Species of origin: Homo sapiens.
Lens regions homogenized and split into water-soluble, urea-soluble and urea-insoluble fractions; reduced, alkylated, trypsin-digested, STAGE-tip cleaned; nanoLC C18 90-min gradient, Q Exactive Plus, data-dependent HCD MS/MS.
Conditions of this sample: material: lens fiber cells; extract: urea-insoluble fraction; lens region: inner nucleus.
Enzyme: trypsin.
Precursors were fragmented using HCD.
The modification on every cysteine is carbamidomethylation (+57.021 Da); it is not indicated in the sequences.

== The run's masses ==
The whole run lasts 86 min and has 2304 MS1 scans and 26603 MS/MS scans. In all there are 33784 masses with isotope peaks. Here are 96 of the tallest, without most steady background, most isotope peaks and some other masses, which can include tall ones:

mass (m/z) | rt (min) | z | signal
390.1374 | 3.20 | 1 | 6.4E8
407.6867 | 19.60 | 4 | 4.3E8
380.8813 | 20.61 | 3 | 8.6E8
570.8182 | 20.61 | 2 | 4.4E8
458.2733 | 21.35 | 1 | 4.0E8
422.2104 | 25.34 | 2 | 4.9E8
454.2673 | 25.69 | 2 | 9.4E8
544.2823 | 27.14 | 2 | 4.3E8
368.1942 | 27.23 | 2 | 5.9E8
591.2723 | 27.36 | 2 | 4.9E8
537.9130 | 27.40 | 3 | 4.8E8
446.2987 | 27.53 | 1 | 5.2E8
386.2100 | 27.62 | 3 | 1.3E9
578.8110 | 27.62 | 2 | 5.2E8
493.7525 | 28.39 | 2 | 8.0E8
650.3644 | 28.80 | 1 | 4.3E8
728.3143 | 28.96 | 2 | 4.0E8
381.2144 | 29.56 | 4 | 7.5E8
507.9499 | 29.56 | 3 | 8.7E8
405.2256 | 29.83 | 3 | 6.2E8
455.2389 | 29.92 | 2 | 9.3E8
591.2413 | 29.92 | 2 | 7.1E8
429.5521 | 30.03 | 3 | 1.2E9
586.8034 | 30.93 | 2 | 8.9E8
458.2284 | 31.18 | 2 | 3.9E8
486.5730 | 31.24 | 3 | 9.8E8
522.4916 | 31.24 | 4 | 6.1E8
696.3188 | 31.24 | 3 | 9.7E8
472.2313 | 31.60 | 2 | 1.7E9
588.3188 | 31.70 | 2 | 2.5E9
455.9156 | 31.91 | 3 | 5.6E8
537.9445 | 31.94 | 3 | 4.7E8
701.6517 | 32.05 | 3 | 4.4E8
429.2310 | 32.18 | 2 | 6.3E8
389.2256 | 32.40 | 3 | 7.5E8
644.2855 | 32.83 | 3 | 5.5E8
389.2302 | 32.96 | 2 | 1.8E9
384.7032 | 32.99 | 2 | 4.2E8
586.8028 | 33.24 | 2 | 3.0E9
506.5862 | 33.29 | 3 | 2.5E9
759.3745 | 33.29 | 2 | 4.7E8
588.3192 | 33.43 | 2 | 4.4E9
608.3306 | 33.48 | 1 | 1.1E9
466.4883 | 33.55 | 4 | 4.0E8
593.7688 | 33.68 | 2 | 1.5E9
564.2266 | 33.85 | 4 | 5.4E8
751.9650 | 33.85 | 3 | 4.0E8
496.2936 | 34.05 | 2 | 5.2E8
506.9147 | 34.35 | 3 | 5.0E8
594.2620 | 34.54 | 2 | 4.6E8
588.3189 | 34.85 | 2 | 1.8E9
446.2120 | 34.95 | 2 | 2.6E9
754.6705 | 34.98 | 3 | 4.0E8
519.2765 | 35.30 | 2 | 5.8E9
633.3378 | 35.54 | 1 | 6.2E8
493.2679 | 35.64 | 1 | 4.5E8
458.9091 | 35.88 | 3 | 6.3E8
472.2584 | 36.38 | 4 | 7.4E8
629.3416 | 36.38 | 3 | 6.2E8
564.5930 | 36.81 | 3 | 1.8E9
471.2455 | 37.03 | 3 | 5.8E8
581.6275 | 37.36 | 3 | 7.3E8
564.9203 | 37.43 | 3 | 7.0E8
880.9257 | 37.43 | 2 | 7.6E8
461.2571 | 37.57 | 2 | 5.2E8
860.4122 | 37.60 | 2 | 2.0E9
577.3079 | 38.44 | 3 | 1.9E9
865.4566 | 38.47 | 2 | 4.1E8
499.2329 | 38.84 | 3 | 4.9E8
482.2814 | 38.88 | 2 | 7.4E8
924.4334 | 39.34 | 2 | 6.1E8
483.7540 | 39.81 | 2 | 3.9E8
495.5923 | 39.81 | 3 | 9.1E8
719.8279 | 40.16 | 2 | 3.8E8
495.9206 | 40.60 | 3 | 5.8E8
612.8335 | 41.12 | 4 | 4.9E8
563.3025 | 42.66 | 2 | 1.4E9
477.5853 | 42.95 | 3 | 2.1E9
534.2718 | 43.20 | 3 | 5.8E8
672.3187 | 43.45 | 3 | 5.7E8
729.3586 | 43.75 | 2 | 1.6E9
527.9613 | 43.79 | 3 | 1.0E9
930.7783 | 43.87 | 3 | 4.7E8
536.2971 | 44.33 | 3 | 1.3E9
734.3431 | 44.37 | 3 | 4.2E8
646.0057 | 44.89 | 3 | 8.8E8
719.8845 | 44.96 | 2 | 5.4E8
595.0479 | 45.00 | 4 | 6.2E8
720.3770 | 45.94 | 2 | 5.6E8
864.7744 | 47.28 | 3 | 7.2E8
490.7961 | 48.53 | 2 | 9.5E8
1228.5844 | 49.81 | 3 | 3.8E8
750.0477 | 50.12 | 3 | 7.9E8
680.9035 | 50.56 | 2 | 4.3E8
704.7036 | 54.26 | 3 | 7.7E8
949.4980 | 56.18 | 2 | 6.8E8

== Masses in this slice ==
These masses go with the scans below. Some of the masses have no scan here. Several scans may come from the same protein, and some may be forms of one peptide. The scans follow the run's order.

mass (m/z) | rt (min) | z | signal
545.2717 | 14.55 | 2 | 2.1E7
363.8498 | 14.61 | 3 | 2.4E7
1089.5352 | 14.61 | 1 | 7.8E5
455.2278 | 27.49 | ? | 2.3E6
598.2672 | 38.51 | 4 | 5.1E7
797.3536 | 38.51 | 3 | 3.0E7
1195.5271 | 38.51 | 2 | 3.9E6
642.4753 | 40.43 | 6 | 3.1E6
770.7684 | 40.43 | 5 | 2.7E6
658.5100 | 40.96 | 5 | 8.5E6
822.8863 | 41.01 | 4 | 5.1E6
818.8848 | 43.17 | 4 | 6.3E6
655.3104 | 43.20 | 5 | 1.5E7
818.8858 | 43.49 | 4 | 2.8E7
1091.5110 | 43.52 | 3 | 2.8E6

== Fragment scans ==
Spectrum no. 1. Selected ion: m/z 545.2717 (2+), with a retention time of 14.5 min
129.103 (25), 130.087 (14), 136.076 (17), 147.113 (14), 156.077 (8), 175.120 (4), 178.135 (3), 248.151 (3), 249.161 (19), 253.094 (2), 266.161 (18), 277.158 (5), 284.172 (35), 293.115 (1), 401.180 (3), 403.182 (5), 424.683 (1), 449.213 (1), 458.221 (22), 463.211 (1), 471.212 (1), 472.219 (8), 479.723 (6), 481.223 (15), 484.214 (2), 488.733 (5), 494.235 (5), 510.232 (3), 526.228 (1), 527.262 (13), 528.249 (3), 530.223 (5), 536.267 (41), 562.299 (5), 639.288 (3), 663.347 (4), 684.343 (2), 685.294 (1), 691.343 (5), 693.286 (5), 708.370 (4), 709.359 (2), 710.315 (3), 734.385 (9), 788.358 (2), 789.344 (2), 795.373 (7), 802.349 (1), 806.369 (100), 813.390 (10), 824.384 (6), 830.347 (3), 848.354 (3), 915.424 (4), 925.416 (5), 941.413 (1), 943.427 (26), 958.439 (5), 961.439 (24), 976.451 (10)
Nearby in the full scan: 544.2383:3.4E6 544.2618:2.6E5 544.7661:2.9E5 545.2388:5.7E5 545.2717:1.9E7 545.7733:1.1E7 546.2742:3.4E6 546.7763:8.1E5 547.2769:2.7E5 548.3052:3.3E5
Proposed sequence: LYEREDHK
Confidence: 0.99
Peak assignments: y1-H2O = 129.103, y1-NH3 = 130.087, imm(Y) = 136.076, y1 = 147.113, a2 = 249.161, int. DH = 253.094, y2-H2O = 266.161, b2 = 277.158, y2 = 284.172, int. YE = 293.115, int. RED = 401.180, int. YER = 449.213, b7-H2O++ = 463.211, b7++ = 472.219, y7-H2O++ = 479.723, y7++ = 488.733, y4-H2O = 510.232, y4 = 528.249, int. ERED = 530.223, precursor-H2O++ = 536.267, b4 = 562.299, a5 = 663.347, y5 = 684.343, b5 = 691.343, b6-H2O = 788.358, b6-NH3 = 789.344, y6-H2O = 795.373, b6 = 806.369, y6 = 813.390, b7-H2O = 925.416, b7 = 943.427, y7-H2O = 958.439, y7 = 976.451

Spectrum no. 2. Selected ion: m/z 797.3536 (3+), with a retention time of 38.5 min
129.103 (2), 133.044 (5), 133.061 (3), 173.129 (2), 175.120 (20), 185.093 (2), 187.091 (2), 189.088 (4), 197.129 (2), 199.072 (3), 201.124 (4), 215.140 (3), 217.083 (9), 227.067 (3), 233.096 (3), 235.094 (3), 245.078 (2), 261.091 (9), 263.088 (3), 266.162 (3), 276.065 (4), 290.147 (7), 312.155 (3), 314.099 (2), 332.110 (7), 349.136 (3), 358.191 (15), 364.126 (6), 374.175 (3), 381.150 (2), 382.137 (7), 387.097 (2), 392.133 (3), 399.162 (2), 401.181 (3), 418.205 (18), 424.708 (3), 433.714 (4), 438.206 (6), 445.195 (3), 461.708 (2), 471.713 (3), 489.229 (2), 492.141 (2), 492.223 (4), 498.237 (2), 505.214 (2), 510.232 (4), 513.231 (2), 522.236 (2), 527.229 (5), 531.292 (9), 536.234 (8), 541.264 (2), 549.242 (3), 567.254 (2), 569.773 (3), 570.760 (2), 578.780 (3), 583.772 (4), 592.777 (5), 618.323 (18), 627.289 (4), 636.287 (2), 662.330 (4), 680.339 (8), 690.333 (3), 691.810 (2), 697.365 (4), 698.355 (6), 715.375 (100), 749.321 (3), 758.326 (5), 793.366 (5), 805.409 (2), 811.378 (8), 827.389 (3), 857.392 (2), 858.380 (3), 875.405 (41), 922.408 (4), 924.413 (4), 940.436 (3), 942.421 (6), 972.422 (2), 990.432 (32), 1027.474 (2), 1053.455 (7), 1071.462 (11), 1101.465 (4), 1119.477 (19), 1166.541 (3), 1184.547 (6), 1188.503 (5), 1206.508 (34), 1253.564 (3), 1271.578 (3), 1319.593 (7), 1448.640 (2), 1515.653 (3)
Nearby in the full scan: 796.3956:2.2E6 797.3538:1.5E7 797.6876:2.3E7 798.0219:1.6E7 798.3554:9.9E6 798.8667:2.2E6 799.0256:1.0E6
Proposed sequence: EDHKGLMMELSEDCPSIQDR
Confidence: 0.99
Peak assignments: imm(C(cam)) = 133.044, int. LS-CO = 173.129, y1 = 175.120, int. PS = 185.093, int. LS = 201.124, a2 = 217.083, b2-H2O = 227.067, int. ME-CO = 233.096, int. MM-CO = 235.094, b2 = 245.078, int. ME = 261.091, int. MM = 263.088, int. HK = 266.162, int. DC = 276.065, y2 = 290.147, int. SED-H2O = 314.099, int. SED = 332.110, y6++ = 358.191, b3-H2O = 364.126, int. MEL = 374.175, b3 = 382.137, int. MME = 392.133, y3-NH3 = 401.181, y3 = 418.205, y7++ = 438.206, int. LSED = 445.195, b8++ = 471.713, int. SEDC = 492.141, b4-H2O = 492.223, int. LMME = 505.214, b4 = 510.232, b9-H2O++ = 527.229, y4 = 531.292, b9++ = 536.234, int. PSIQD = 541.264, b5-H2O = 549.242, b5 = 567.254, b10-H2O++ = 583.772, b10++ = 592.777, y5 = 618.323, b11-H2O++ = 627.289, b11++ = 636.287, b6-H2O = 662.330, b6 = 680.339, b12-H2O++ = 691.810, y6-H2O = 697.365, y6-NH3 = 698.355, y6 = 715.375, b13-H2O++ = 749.321, b13++ = 758.326, b7-H2O = 793.366, b7 = 811.378, y7-H2O = 857.392, y7-NH3 = 858.380, y7 = 875.405, b8-H2O = 924.413, b8 = 942.421, y8-H2O = 972.422, y8 = 990.432, b9-H2O = 1053.455, b9 = 1071.462, y9-H2O = 1101.465, y9 = 1119.477, b10-H2O = 1166.541, b10 = 1184.547, y10-H2O = 1188.503, y10 = 1206.508, b11-H2O = 1253.564, b11 = 1271.578, y11 = 1319.593, y12 = 1448.640, b13 = 1515.653

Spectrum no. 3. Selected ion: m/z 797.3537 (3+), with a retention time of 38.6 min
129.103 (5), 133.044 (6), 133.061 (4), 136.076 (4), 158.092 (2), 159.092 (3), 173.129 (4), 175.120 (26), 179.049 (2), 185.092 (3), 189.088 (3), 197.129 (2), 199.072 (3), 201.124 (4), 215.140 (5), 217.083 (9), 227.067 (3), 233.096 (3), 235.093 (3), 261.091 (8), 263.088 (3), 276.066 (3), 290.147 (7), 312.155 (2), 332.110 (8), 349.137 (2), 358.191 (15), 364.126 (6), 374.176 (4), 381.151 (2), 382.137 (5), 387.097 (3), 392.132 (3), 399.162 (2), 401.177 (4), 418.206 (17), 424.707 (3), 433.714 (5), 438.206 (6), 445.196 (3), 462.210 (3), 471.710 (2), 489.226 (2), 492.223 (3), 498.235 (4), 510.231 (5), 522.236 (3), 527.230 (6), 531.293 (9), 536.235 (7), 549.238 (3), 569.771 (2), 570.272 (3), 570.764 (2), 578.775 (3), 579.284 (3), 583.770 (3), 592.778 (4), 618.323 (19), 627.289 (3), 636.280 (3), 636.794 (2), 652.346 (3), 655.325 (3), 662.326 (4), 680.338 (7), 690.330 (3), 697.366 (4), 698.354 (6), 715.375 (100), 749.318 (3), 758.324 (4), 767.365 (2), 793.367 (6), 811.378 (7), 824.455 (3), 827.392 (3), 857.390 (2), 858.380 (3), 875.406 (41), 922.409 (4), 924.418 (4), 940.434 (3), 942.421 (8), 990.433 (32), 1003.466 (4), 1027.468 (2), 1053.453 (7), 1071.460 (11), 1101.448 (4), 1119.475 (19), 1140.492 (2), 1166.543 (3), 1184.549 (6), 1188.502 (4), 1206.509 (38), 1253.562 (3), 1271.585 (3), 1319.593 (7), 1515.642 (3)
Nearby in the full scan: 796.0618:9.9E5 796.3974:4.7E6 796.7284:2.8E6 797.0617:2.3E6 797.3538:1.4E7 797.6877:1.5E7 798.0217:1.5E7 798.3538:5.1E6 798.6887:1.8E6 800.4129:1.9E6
The same precursor as scan 2 and at about the same time. Recurring here: scan 2's y6, y6++, y7, y7++, y8, y9, y10 and y11.
Proposed sequence: EDHKGLMMELSEDCPSIQDR
Confidence: 0.99
Peak assignments: imm(C(cam)) = 133.044, y1-NH3 = 158.092, int. LS-CO = 173.129, y1 = 175.120, int. PS = 185.092, int. LS = 201.124, a2 = 217.083, b2-H2O = 227.067, int. ME-CO = 233.096, int. MM-CO = 235.093, int. ME = 261.091, int. MM = 263.088, int. DC = 276.066, y2 = 290.147, int. SED = 332.110, y6++ = 358.191, b3-H2O = 364.126, int. MEL = 374.176, b3 = 382.137, int. MME = 392.132, y3-NH3 = 401.177, y3 = 418.206, y7++ = 438.206, int. LSED = 445.196, b8++ = 471.710, b4-H2O = 492.223, b4 = 510.231, b9-H2O++ = 527.230, y4 = 531.293, b9++ = 536.235, b5-H2O = 549.238, b10-H2O++ = 583.770, b10++ = 592.778, y5 = 618.323, b11-H2O++ = 627.289, a6 = 652.346, b6-H2O = 662.326, b6 = 680.338, y6-H2O = 697.366, y6-NH3 = 698.354, y6 = 715.375, b13-H2O++ = 749.318, b13++ = 758.324, b7-H2O = 793.367, b7 = 811.378, y7-H2O = 857.390, y7-NH3 = 858.380, y7 = 875.406, b8-H2O = 924.418, b8 = 942.421, y8 = 990.433, b9-H2O = 1053.453, b9 = 1071.460, y9 = 1119.475, b10-H2O = 1166.543, b10 = 1184.549, y10-H2O = 1188.502, y10 = 1206.509, b11-H2O = 1253.562, b11 = 1271.585, y11 = 1319.593, b13 = 1515.642

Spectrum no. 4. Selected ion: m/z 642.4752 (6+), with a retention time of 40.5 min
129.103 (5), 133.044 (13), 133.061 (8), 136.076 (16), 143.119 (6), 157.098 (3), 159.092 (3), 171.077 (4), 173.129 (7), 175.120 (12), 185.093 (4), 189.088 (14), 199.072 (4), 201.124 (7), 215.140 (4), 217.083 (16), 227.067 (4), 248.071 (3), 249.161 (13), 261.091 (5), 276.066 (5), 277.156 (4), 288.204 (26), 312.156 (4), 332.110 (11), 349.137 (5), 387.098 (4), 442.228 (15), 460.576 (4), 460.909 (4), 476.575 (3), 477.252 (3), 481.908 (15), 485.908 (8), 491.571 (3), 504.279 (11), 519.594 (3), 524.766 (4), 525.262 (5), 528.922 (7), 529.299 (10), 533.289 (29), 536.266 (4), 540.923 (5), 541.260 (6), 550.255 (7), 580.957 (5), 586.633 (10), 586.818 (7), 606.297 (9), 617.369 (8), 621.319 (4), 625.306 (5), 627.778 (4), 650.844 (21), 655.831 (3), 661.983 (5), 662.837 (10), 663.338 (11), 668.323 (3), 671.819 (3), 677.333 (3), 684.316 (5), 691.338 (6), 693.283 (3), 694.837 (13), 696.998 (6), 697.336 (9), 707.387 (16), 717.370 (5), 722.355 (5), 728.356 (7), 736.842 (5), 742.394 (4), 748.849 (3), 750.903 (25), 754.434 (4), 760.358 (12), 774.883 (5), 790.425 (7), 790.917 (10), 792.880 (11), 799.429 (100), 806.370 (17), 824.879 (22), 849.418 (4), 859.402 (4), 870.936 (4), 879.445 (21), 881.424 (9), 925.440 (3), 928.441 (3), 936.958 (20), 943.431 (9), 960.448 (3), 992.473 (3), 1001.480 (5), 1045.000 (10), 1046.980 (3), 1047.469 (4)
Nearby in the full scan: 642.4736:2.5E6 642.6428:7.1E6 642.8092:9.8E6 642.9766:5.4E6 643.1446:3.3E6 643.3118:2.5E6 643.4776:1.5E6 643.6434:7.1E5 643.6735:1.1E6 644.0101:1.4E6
Relative to scan 1, the neutral mass is about 2760.28 Da heavier. Recurring here: that scan's b2, b5, b6 and b7.
Proposed sequence: LYEREDHKGLM[+15.9949]MELSEDCPSIQDRFHLSEIR
Confidence: 0.90
Alternatives: LYEREDHKGLMM[+15.9949]ELSEDCPSIQDRFHLSEIR (confidence 0.10)
Peak assignments for the first candidate: imm(C(cam)) = 133.044, imm(Y) = 136.076, int. PS-CO = 157.098, int. LS-CO = 173.129, y1 = 175.120, int. PS = 185.093, int. SE-CO = 189.088, int. SE-H2O = 199.072, int. LS = 201.124, int. SE = 217.083, int. DC-CO = 248.071, a2 = 249.161, int. ME = 261.091, int. DC = 276.066, b2 = 277.156, y2 = 288.204, int. SED = 332.110, y4 = 504.279, y8++ = 529.299, y13+++ = 533.289, b8++ = 536.266, int. PSIQD = 541.260, b13+++ = 550.255, y14+++ = 586.633, y9++ = 586.818, y5 = 617.369, b10++ = 621.319, y10++ = 650.844, b5 = 691.338, b11++ = 694.837, y17+++ = 696.998, y17+++ isotope = 697.336, y11++ = 707.387, y12-NH3++ = 742.394, y12++ = 750.903, b12++ = 760.358, y13-H2O++ = 790.425, y13-NH3++ = 790.917, y13++ = 799.429, b6 = 806.370, b13++ = 824.879, y14-NH3++ = 870.936, y14++ = 879.445, b14++ = 881.424, y15-NH3++ = 928.441, y15++ = 936.958, b7 = 943.431, y16-H2O++ = 992.473, y16++ = 1001.480, y17++ = 1045.000, b17++ = 1046.980

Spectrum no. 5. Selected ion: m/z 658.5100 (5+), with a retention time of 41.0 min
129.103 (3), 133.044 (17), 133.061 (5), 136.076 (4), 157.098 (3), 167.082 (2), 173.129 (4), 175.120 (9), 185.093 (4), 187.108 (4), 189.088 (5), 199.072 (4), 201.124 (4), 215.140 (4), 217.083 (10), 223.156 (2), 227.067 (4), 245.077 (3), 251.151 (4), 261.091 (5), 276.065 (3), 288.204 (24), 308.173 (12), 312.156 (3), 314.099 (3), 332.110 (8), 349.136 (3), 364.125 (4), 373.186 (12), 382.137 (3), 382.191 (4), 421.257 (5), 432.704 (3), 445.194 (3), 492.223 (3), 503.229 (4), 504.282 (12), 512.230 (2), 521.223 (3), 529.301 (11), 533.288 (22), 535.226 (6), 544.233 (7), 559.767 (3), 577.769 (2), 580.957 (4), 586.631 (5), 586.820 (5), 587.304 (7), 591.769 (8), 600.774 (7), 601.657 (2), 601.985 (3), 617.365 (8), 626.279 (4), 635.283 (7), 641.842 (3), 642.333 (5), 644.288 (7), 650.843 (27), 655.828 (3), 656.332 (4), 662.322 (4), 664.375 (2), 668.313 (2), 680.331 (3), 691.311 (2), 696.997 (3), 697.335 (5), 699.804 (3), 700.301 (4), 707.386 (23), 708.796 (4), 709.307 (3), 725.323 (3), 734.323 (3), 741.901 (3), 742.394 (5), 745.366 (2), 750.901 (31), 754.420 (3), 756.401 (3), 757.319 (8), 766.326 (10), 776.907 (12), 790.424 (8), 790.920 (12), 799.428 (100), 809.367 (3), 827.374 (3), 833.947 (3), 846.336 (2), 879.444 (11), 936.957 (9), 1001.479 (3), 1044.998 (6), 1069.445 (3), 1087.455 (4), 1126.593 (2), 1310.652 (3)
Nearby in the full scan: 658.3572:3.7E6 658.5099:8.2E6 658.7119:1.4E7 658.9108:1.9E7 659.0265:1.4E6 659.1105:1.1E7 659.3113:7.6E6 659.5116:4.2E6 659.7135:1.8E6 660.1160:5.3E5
Relative to scan 4, this peptide measures about 561.29 Da lighter. Shared peaks include scan 4's y13++, y13+++, y14++, y14+++, y15++, y16++, y17++ and y17+++. Moved by the same mass, divided by the ion's charge: that scan's b6 to 245.077 (b2 here), b7 to 382.137 (b3 here), b13++ to 544.233 (b9++ here), b14++ to 600.774 (b10++ here), b17++ to 766.326 (b13++ here).
Proposed sequence: EDHKGLM[+15.9949]MELSEDCPSIQDRFHLSEIR
Confidence: 0.95
Peak assignments: imm(C(cam)) = 133.044, int. PS-CO = 157.098, int. PS-H2O = 167.082, int. LS-CO = 173.129, y1 = 175.120, int. PS = 185.093, int. LS = 201.124, a2 = 217.083, int. HL-CO = 223.156, b2-H2O = 227.067, b2 = 245.077, int. HL = 251.151, int. ME = 261.091, int. DC = 276.065, y2 = 288.204, int. SED-H2O = 314.099, int. SED = 332.110, b3-H2O = 364.125, b3 = 382.137, int. LSED = 445.194, b4-H2O = 492.223, y4 = 504.282, y8++ = 529.301, y13+++ = 533.288, b9-H2O++ = 535.226, b9++ = 544.233, y14+++ = 586.631, b10-H2O++ = 591.769, b10++ = 600.774, y5 = 617.365, b11-H2O++ = 635.283, y10-H2O++ = 641.842, y10-NH3++ = 642.333, b11++ = 644.288, y10++ = 650.843, b6-H2O = 662.322, y17+++ = 696.997, y17+++ isotope = 697.335, b12-H2O++ = 699.804, b12-NH3++ = 700.301, y11++ = 707.386, y12-H2O++ = 741.901, y12-NH3++ = 742.394, y12++ = 750.901, y6 = 754.420, b13-H2O++ = 757.319, b13++ = 766.326, y13-H2O++ = 790.424, y13-NH3++ = 790.920, y13++ = 799.428, b7-H2O = 809.367, b7 = 827.374, b14++ = 846.336, y14++ = 879.444, y15++ = 936.957, y16++ = 1001.479, y17++ = 1044.998, b9-H2O = 1069.445, b9 = 1087.455

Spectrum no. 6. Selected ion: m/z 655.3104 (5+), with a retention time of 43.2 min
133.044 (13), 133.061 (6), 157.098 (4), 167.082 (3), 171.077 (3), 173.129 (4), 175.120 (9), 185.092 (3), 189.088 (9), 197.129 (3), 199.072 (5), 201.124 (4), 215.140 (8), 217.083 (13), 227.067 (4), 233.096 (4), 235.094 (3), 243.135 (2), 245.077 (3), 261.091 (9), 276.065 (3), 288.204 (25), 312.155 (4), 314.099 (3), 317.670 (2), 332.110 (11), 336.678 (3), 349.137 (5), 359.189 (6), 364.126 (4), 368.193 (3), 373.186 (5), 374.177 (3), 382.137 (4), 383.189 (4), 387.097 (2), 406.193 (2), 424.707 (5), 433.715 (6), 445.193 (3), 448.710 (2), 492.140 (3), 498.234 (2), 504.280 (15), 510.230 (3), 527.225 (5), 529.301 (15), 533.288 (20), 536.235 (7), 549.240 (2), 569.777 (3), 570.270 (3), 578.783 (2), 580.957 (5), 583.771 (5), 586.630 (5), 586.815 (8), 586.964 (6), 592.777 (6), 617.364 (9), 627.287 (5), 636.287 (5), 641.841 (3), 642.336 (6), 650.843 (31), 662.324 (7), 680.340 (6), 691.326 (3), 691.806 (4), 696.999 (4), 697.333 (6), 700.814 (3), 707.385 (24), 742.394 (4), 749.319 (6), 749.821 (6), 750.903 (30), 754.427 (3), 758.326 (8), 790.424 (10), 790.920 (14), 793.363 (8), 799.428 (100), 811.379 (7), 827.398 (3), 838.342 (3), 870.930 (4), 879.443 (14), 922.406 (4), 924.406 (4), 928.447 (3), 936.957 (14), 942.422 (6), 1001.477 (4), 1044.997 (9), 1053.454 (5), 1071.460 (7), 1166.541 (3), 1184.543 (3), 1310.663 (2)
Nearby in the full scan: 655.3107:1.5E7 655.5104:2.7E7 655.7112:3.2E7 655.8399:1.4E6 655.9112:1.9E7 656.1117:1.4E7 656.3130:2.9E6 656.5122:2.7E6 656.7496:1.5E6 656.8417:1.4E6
Against scan 5, the neutral mass is about 16.00 Da lighter. Recurring here: that scan's y13++, y13+++, y14++, y14+++, y15++, y16++, y17++ and y17+++. Moved by the same mass, divided by the ion's charge: that scan's b7 to 811.379, b9 to 1071.460, b9++ to 536.235, b10++ to 592.777, b11++ to 636.287.
Proposed sequence: EDHKGLMMELSEDCPSIQDRFHLSEIR
Confidence: 0.99
Peak assignments: imm(C(cam)) = 133.044, int. PS-CO = 157.098, int. PS-H2O = 167.082, int. LS-CO = 173.129, y1 = 175.120, int. PS = 185.092, int. LS = 201.124, int. EL-CO = 215.140, a2 = 217.083, b2-H2O = 227.067, int. ME-CO = 233.096, int. EL = 243.135, b2 = 245.077, int. ME = 261.091, int. DC = 276.065, y2 = 288.204, int. SED-H2O = 314.099, int. SED = 332.110, b3-H2O = 364.126, int. MEL = 374.177, b3 = 382.137, b7++ = 406.193, int. LSED = 445.193, int. SEDC = 492.140, y4 = 504.280, b4 = 510.230, b9-H2O++ = 527.225, y8++ = 529.301, y13+++ = 533.288, b9++ = 536.235, b5-H2O = 549.240, b10-H2O++ = 583.771, y14+++ = 586.630, y9++ = 586.815, y14+++ isotope = 586.964, b10++ = 592.777, y5 = 617.364, b11-H2O++ = 627.287, b11++ = 636.287, y10-H2O++ = 641.841, y10-NH3++ = 642.336, y10++ = 650.843, b6-H2O = 662.324, b6 = 680.340, b12-H2O++ = 691.806, y17+++ = 696.999, y17+++ isotope = 697.333, b12++ = 700.814, y11++ = 707.385, y12-NH3++ = 742.394, b13-H2O++ = 749.319, b13-NH3++ = 749.821, y12++ = 750.903, y6 = 754.427, b13++ = 758.326, y13-H2O++ = 790.424, y13-NH3++ = 790.920, b7-H2O = 793.363, y13++ = 799.428, b7 = 811.379, b14++ = 838.342, y14-NH3++ = 870.930, y14++ = 879.443, b8-H2O = 924.406, y15-NH3++ = 928.447, y15++ = 936.957, b8 = 942.422, y16++ = 1001.477, y17++ = 1044.997, b9-H2O = 1053.454, b9 = 1071.460, b10-H2O = 1166.541, b10 = 1184.543

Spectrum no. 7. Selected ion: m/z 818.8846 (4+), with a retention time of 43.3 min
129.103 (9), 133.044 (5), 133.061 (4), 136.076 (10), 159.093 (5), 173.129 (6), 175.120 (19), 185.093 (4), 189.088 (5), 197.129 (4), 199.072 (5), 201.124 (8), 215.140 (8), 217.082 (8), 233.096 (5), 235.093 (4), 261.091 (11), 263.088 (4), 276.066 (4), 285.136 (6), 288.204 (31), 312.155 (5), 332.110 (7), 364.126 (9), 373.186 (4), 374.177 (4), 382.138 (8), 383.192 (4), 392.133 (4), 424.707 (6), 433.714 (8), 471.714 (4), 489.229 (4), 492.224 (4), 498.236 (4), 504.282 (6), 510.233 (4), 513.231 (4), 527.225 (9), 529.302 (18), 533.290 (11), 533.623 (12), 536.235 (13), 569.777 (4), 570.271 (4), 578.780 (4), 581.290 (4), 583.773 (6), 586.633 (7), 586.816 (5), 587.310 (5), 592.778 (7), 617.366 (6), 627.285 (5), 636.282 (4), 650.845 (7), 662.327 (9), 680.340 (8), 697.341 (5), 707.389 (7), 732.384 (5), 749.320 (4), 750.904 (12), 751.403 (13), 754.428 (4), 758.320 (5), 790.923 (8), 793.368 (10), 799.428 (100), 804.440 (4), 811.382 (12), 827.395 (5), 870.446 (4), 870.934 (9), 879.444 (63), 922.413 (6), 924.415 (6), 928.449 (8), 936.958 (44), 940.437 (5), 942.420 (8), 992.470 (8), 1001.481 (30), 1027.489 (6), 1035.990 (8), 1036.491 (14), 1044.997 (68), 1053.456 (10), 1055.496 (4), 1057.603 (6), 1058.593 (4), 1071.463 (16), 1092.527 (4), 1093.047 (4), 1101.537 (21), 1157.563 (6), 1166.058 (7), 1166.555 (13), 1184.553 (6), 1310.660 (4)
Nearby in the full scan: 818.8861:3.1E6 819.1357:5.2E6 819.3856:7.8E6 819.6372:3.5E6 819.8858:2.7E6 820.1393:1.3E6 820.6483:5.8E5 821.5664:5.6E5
Same neutral mass as scan 6, at another charge and at about the same time. Recurring here: scan 6's y12++, y13++, y13+++, y14++, y14+++, y15++, y16++ and y17++.
Proposed sequence: EDHKGLMMELSEDCPSIQDRFHLSEIR
Confidence: 0.99
Peak assignments: imm(C(cam)) = 133.044, int. LS-CO = 173.129, y1 = 175.120, int. PS = 185.093, int. LS = 201.124, a2 = 217.082, int. ME-CO = 233.096, int. MM-CO = 235.093, int. ME = 261.091, int. MM = 263.088, int. DC = 276.066, int. FH = 285.136, y2 = 288.204, int. SED = 332.110, b3-H2O = 364.126, int. MEL = 374.177, b3 = 382.138, int. MME = 392.133, b8++ = 471.714, b4-H2O = 492.224, y4 = 504.282, b4 = 510.233, b9-H2O++ = 527.225, y8++ = 529.302, y13+++ = 533.290, y13+++ isotope = 533.623, b9++ = 536.235, b10-H2O++ = 583.773, y14+++ = 586.633, y9++ = 586.816, b10++ = 592.778, y5 = 617.366, b11-H2O++ = 627.285, y10++ = 650.845, b6-H2O = 662.327, b6 = 680.340, y11++ = 707.389, b13-H2O++ = 749.320, y12++ = 750.904, y12++ isotope = 751.403, y6 = 754.428, y13-NH3++ = 790.923, b7-H2O = 793.368, y13++ = 799.428, b7 = 811.382, y14-H2O++ = 870.446, y14-NH3++ = 870.934, y14++ = 879.444, b8-H2O = 924.415, y15-NH3++ = 928.449, y15++ = 936.958, b8 = 942.420, y16-H2O++ = 992.470, y16++ = 1001.481, y17-H2O++ = 1035.990, y17-NH3++ = 1036.491, y17++ = 1044.997, b9-H2O = 1053.456, y8 = 1057.603, b9 = 1071.463, y18-H2O++ = 1092.527, y18++ = 1101.537, y19++ = 1166.058, y19++ isotope = 1166.555, b10 = 1184.553

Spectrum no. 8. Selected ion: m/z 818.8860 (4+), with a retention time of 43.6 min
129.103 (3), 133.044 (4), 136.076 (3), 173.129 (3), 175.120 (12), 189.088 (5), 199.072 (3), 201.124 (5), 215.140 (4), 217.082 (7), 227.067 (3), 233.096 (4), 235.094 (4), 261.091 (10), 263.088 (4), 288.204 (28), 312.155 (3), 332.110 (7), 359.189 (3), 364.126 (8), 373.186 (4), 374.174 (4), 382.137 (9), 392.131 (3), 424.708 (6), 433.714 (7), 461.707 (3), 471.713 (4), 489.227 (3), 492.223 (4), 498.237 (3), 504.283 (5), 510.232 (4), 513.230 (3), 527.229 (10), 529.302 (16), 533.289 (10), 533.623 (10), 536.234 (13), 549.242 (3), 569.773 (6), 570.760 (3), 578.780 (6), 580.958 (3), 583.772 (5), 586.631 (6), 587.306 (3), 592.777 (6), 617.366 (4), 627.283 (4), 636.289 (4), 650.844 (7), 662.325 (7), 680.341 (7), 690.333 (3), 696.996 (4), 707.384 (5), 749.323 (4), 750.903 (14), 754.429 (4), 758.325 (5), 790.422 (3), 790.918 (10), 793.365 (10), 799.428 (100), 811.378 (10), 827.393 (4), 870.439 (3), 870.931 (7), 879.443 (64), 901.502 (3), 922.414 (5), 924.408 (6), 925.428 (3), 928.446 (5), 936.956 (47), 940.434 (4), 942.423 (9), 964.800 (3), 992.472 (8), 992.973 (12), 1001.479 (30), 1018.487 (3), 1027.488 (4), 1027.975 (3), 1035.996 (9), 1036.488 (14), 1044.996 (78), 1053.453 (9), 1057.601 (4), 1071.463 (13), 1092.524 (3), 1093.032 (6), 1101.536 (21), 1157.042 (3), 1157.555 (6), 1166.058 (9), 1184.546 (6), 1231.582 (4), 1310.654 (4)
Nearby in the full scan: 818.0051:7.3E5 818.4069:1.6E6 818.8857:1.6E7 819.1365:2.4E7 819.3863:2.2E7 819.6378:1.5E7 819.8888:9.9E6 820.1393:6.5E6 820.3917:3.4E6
The same neutral mass as scan 6, in a different charge state and at about the same time. Recurring here: scan 6's y13++, y13+++, y14++, y14+++, y15++, y16++, y17++ and y17+++.
Proposed sequence: EDHKGLMMELSEDCPSIQDRFHLSEIR
Confidence: 0.99
Peak assignments: imm(C(cam)) = 133.044, int. LS-CO = 173.129, y1 = 175.120, int. LS = 201.124, a2 = 217.082, b2-H2O = 227.067, int. ME-CO = 233.096, int. MM-CO = 235.094, int. ME = 261.091, int. MM = 263.088, y2 = 288.204, int. SED = 332.110, b3-H2O = 364.126, int. MEL = 374.174, b3 = 382.137, int. MME = 392.131, b8++ = 471.713, b4-H2O = 492.223, y4 = 504.283, b4 = 510.232, b9-H2O++ = 527.229, y8++ = 529.302, y13+++ = 533.289, y13+++ isotope = 533.623, b9++ = 536.234, b5-H2O = 549.242, b10-H2O++ = 583.772, y14+++ = 586.631, b10++ = 592.777, y5 = 617.366, b11-H2O++ = 627.283, b11++ = 636.289, y10++ = 650.844, b6-H2O = 662.325, b6 = 680.341, y17+++ = 696.996, y11++ = 707.384, b13-H2O++ = 749.323, y12++ = 750.903, y6 = 754.429, b13++ = 758.325, y13-H2O++ = 790.422, y13-NH3++ = 790.918, b7-H2O = 793.365, y13++ = 799.428, b7 = 811.378, y14-H2O++ = 870.439, y14-NH3++ = 870.931, y14++ = 879.443, b8-H2O = 924.408, y15-NH3++ = 928.446, y15++ = 936.956, b8 = 942.423, y16-H2O++ = 992.472, y16-NH3++ = 992.973, y16++ = 1001.479, y17-H2O++ = 1035.996, y17-NH3++ = 1036.488, y17++ = 1044.996, b9-H2O = 1053.453, y8 = 1057.601, b9 = 1071.463, y18-H2O++ = 1092.524, y18-NH3++ = 1093.032, y18++ = 1101.536, y19-NH3++ = 1157.555, y19++ = 1166.058, b10 = 1184.546, y20++ = 1231.582

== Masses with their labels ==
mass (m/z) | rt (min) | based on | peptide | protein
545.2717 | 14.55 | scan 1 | LYEREDHK | CRYGC
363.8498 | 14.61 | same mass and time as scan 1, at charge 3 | LYEREDHK | CRYGC
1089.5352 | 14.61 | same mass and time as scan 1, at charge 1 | LYEREDHK | CRYGC
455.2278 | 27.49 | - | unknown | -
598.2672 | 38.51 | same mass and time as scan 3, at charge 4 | EDHKGLMMELSEDCPSIQDR | CRYGC
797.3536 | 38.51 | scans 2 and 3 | EDHKGLMMELSEDCPSIQDR | CRYGC
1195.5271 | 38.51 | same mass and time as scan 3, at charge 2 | EDHKGLMMELSEDCPSIQDR | CRYGC
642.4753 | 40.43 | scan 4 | LYEREDHKGLM[+15.9949]MELSEDCPSIQDRFHLSEIR (site uncertain) | CRYGC
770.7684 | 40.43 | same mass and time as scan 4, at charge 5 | LYEREDHKGLM[+15.9949]MELSEDCPSIQDRFHLSEIR (site uncertain) | CRYGC
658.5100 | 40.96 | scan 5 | EDHKGLM[+15.9949]MELSEDCPSIQDRFHLSEIR | CRYGC
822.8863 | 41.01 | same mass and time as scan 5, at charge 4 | EDHKGLM[+15.9949]MELSEDCPSIQDRFHLSEIR | CRYGC
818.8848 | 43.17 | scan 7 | EDHKGLMMELSEDCPSIQDRFHLSEIR | CRYGC
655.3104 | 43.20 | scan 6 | EDHKGLMMELSEDCPSIQDRFHLSEIR | CRYGC
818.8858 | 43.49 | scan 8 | EDHKGLMMELSEDCPSIQDRFHLSEIR | CRYGC
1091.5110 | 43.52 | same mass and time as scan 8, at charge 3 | EDHKGLMMELSEDCPSIQDRFHLSEIR | CRYGC

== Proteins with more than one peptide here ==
- Scans 1, 2, 3, 4, 5, 6, 7 and 8: 4 peptides of Gamma-crystallin C (CRYGC, P07315). These scans cover residues 92-122 of its 174 residues.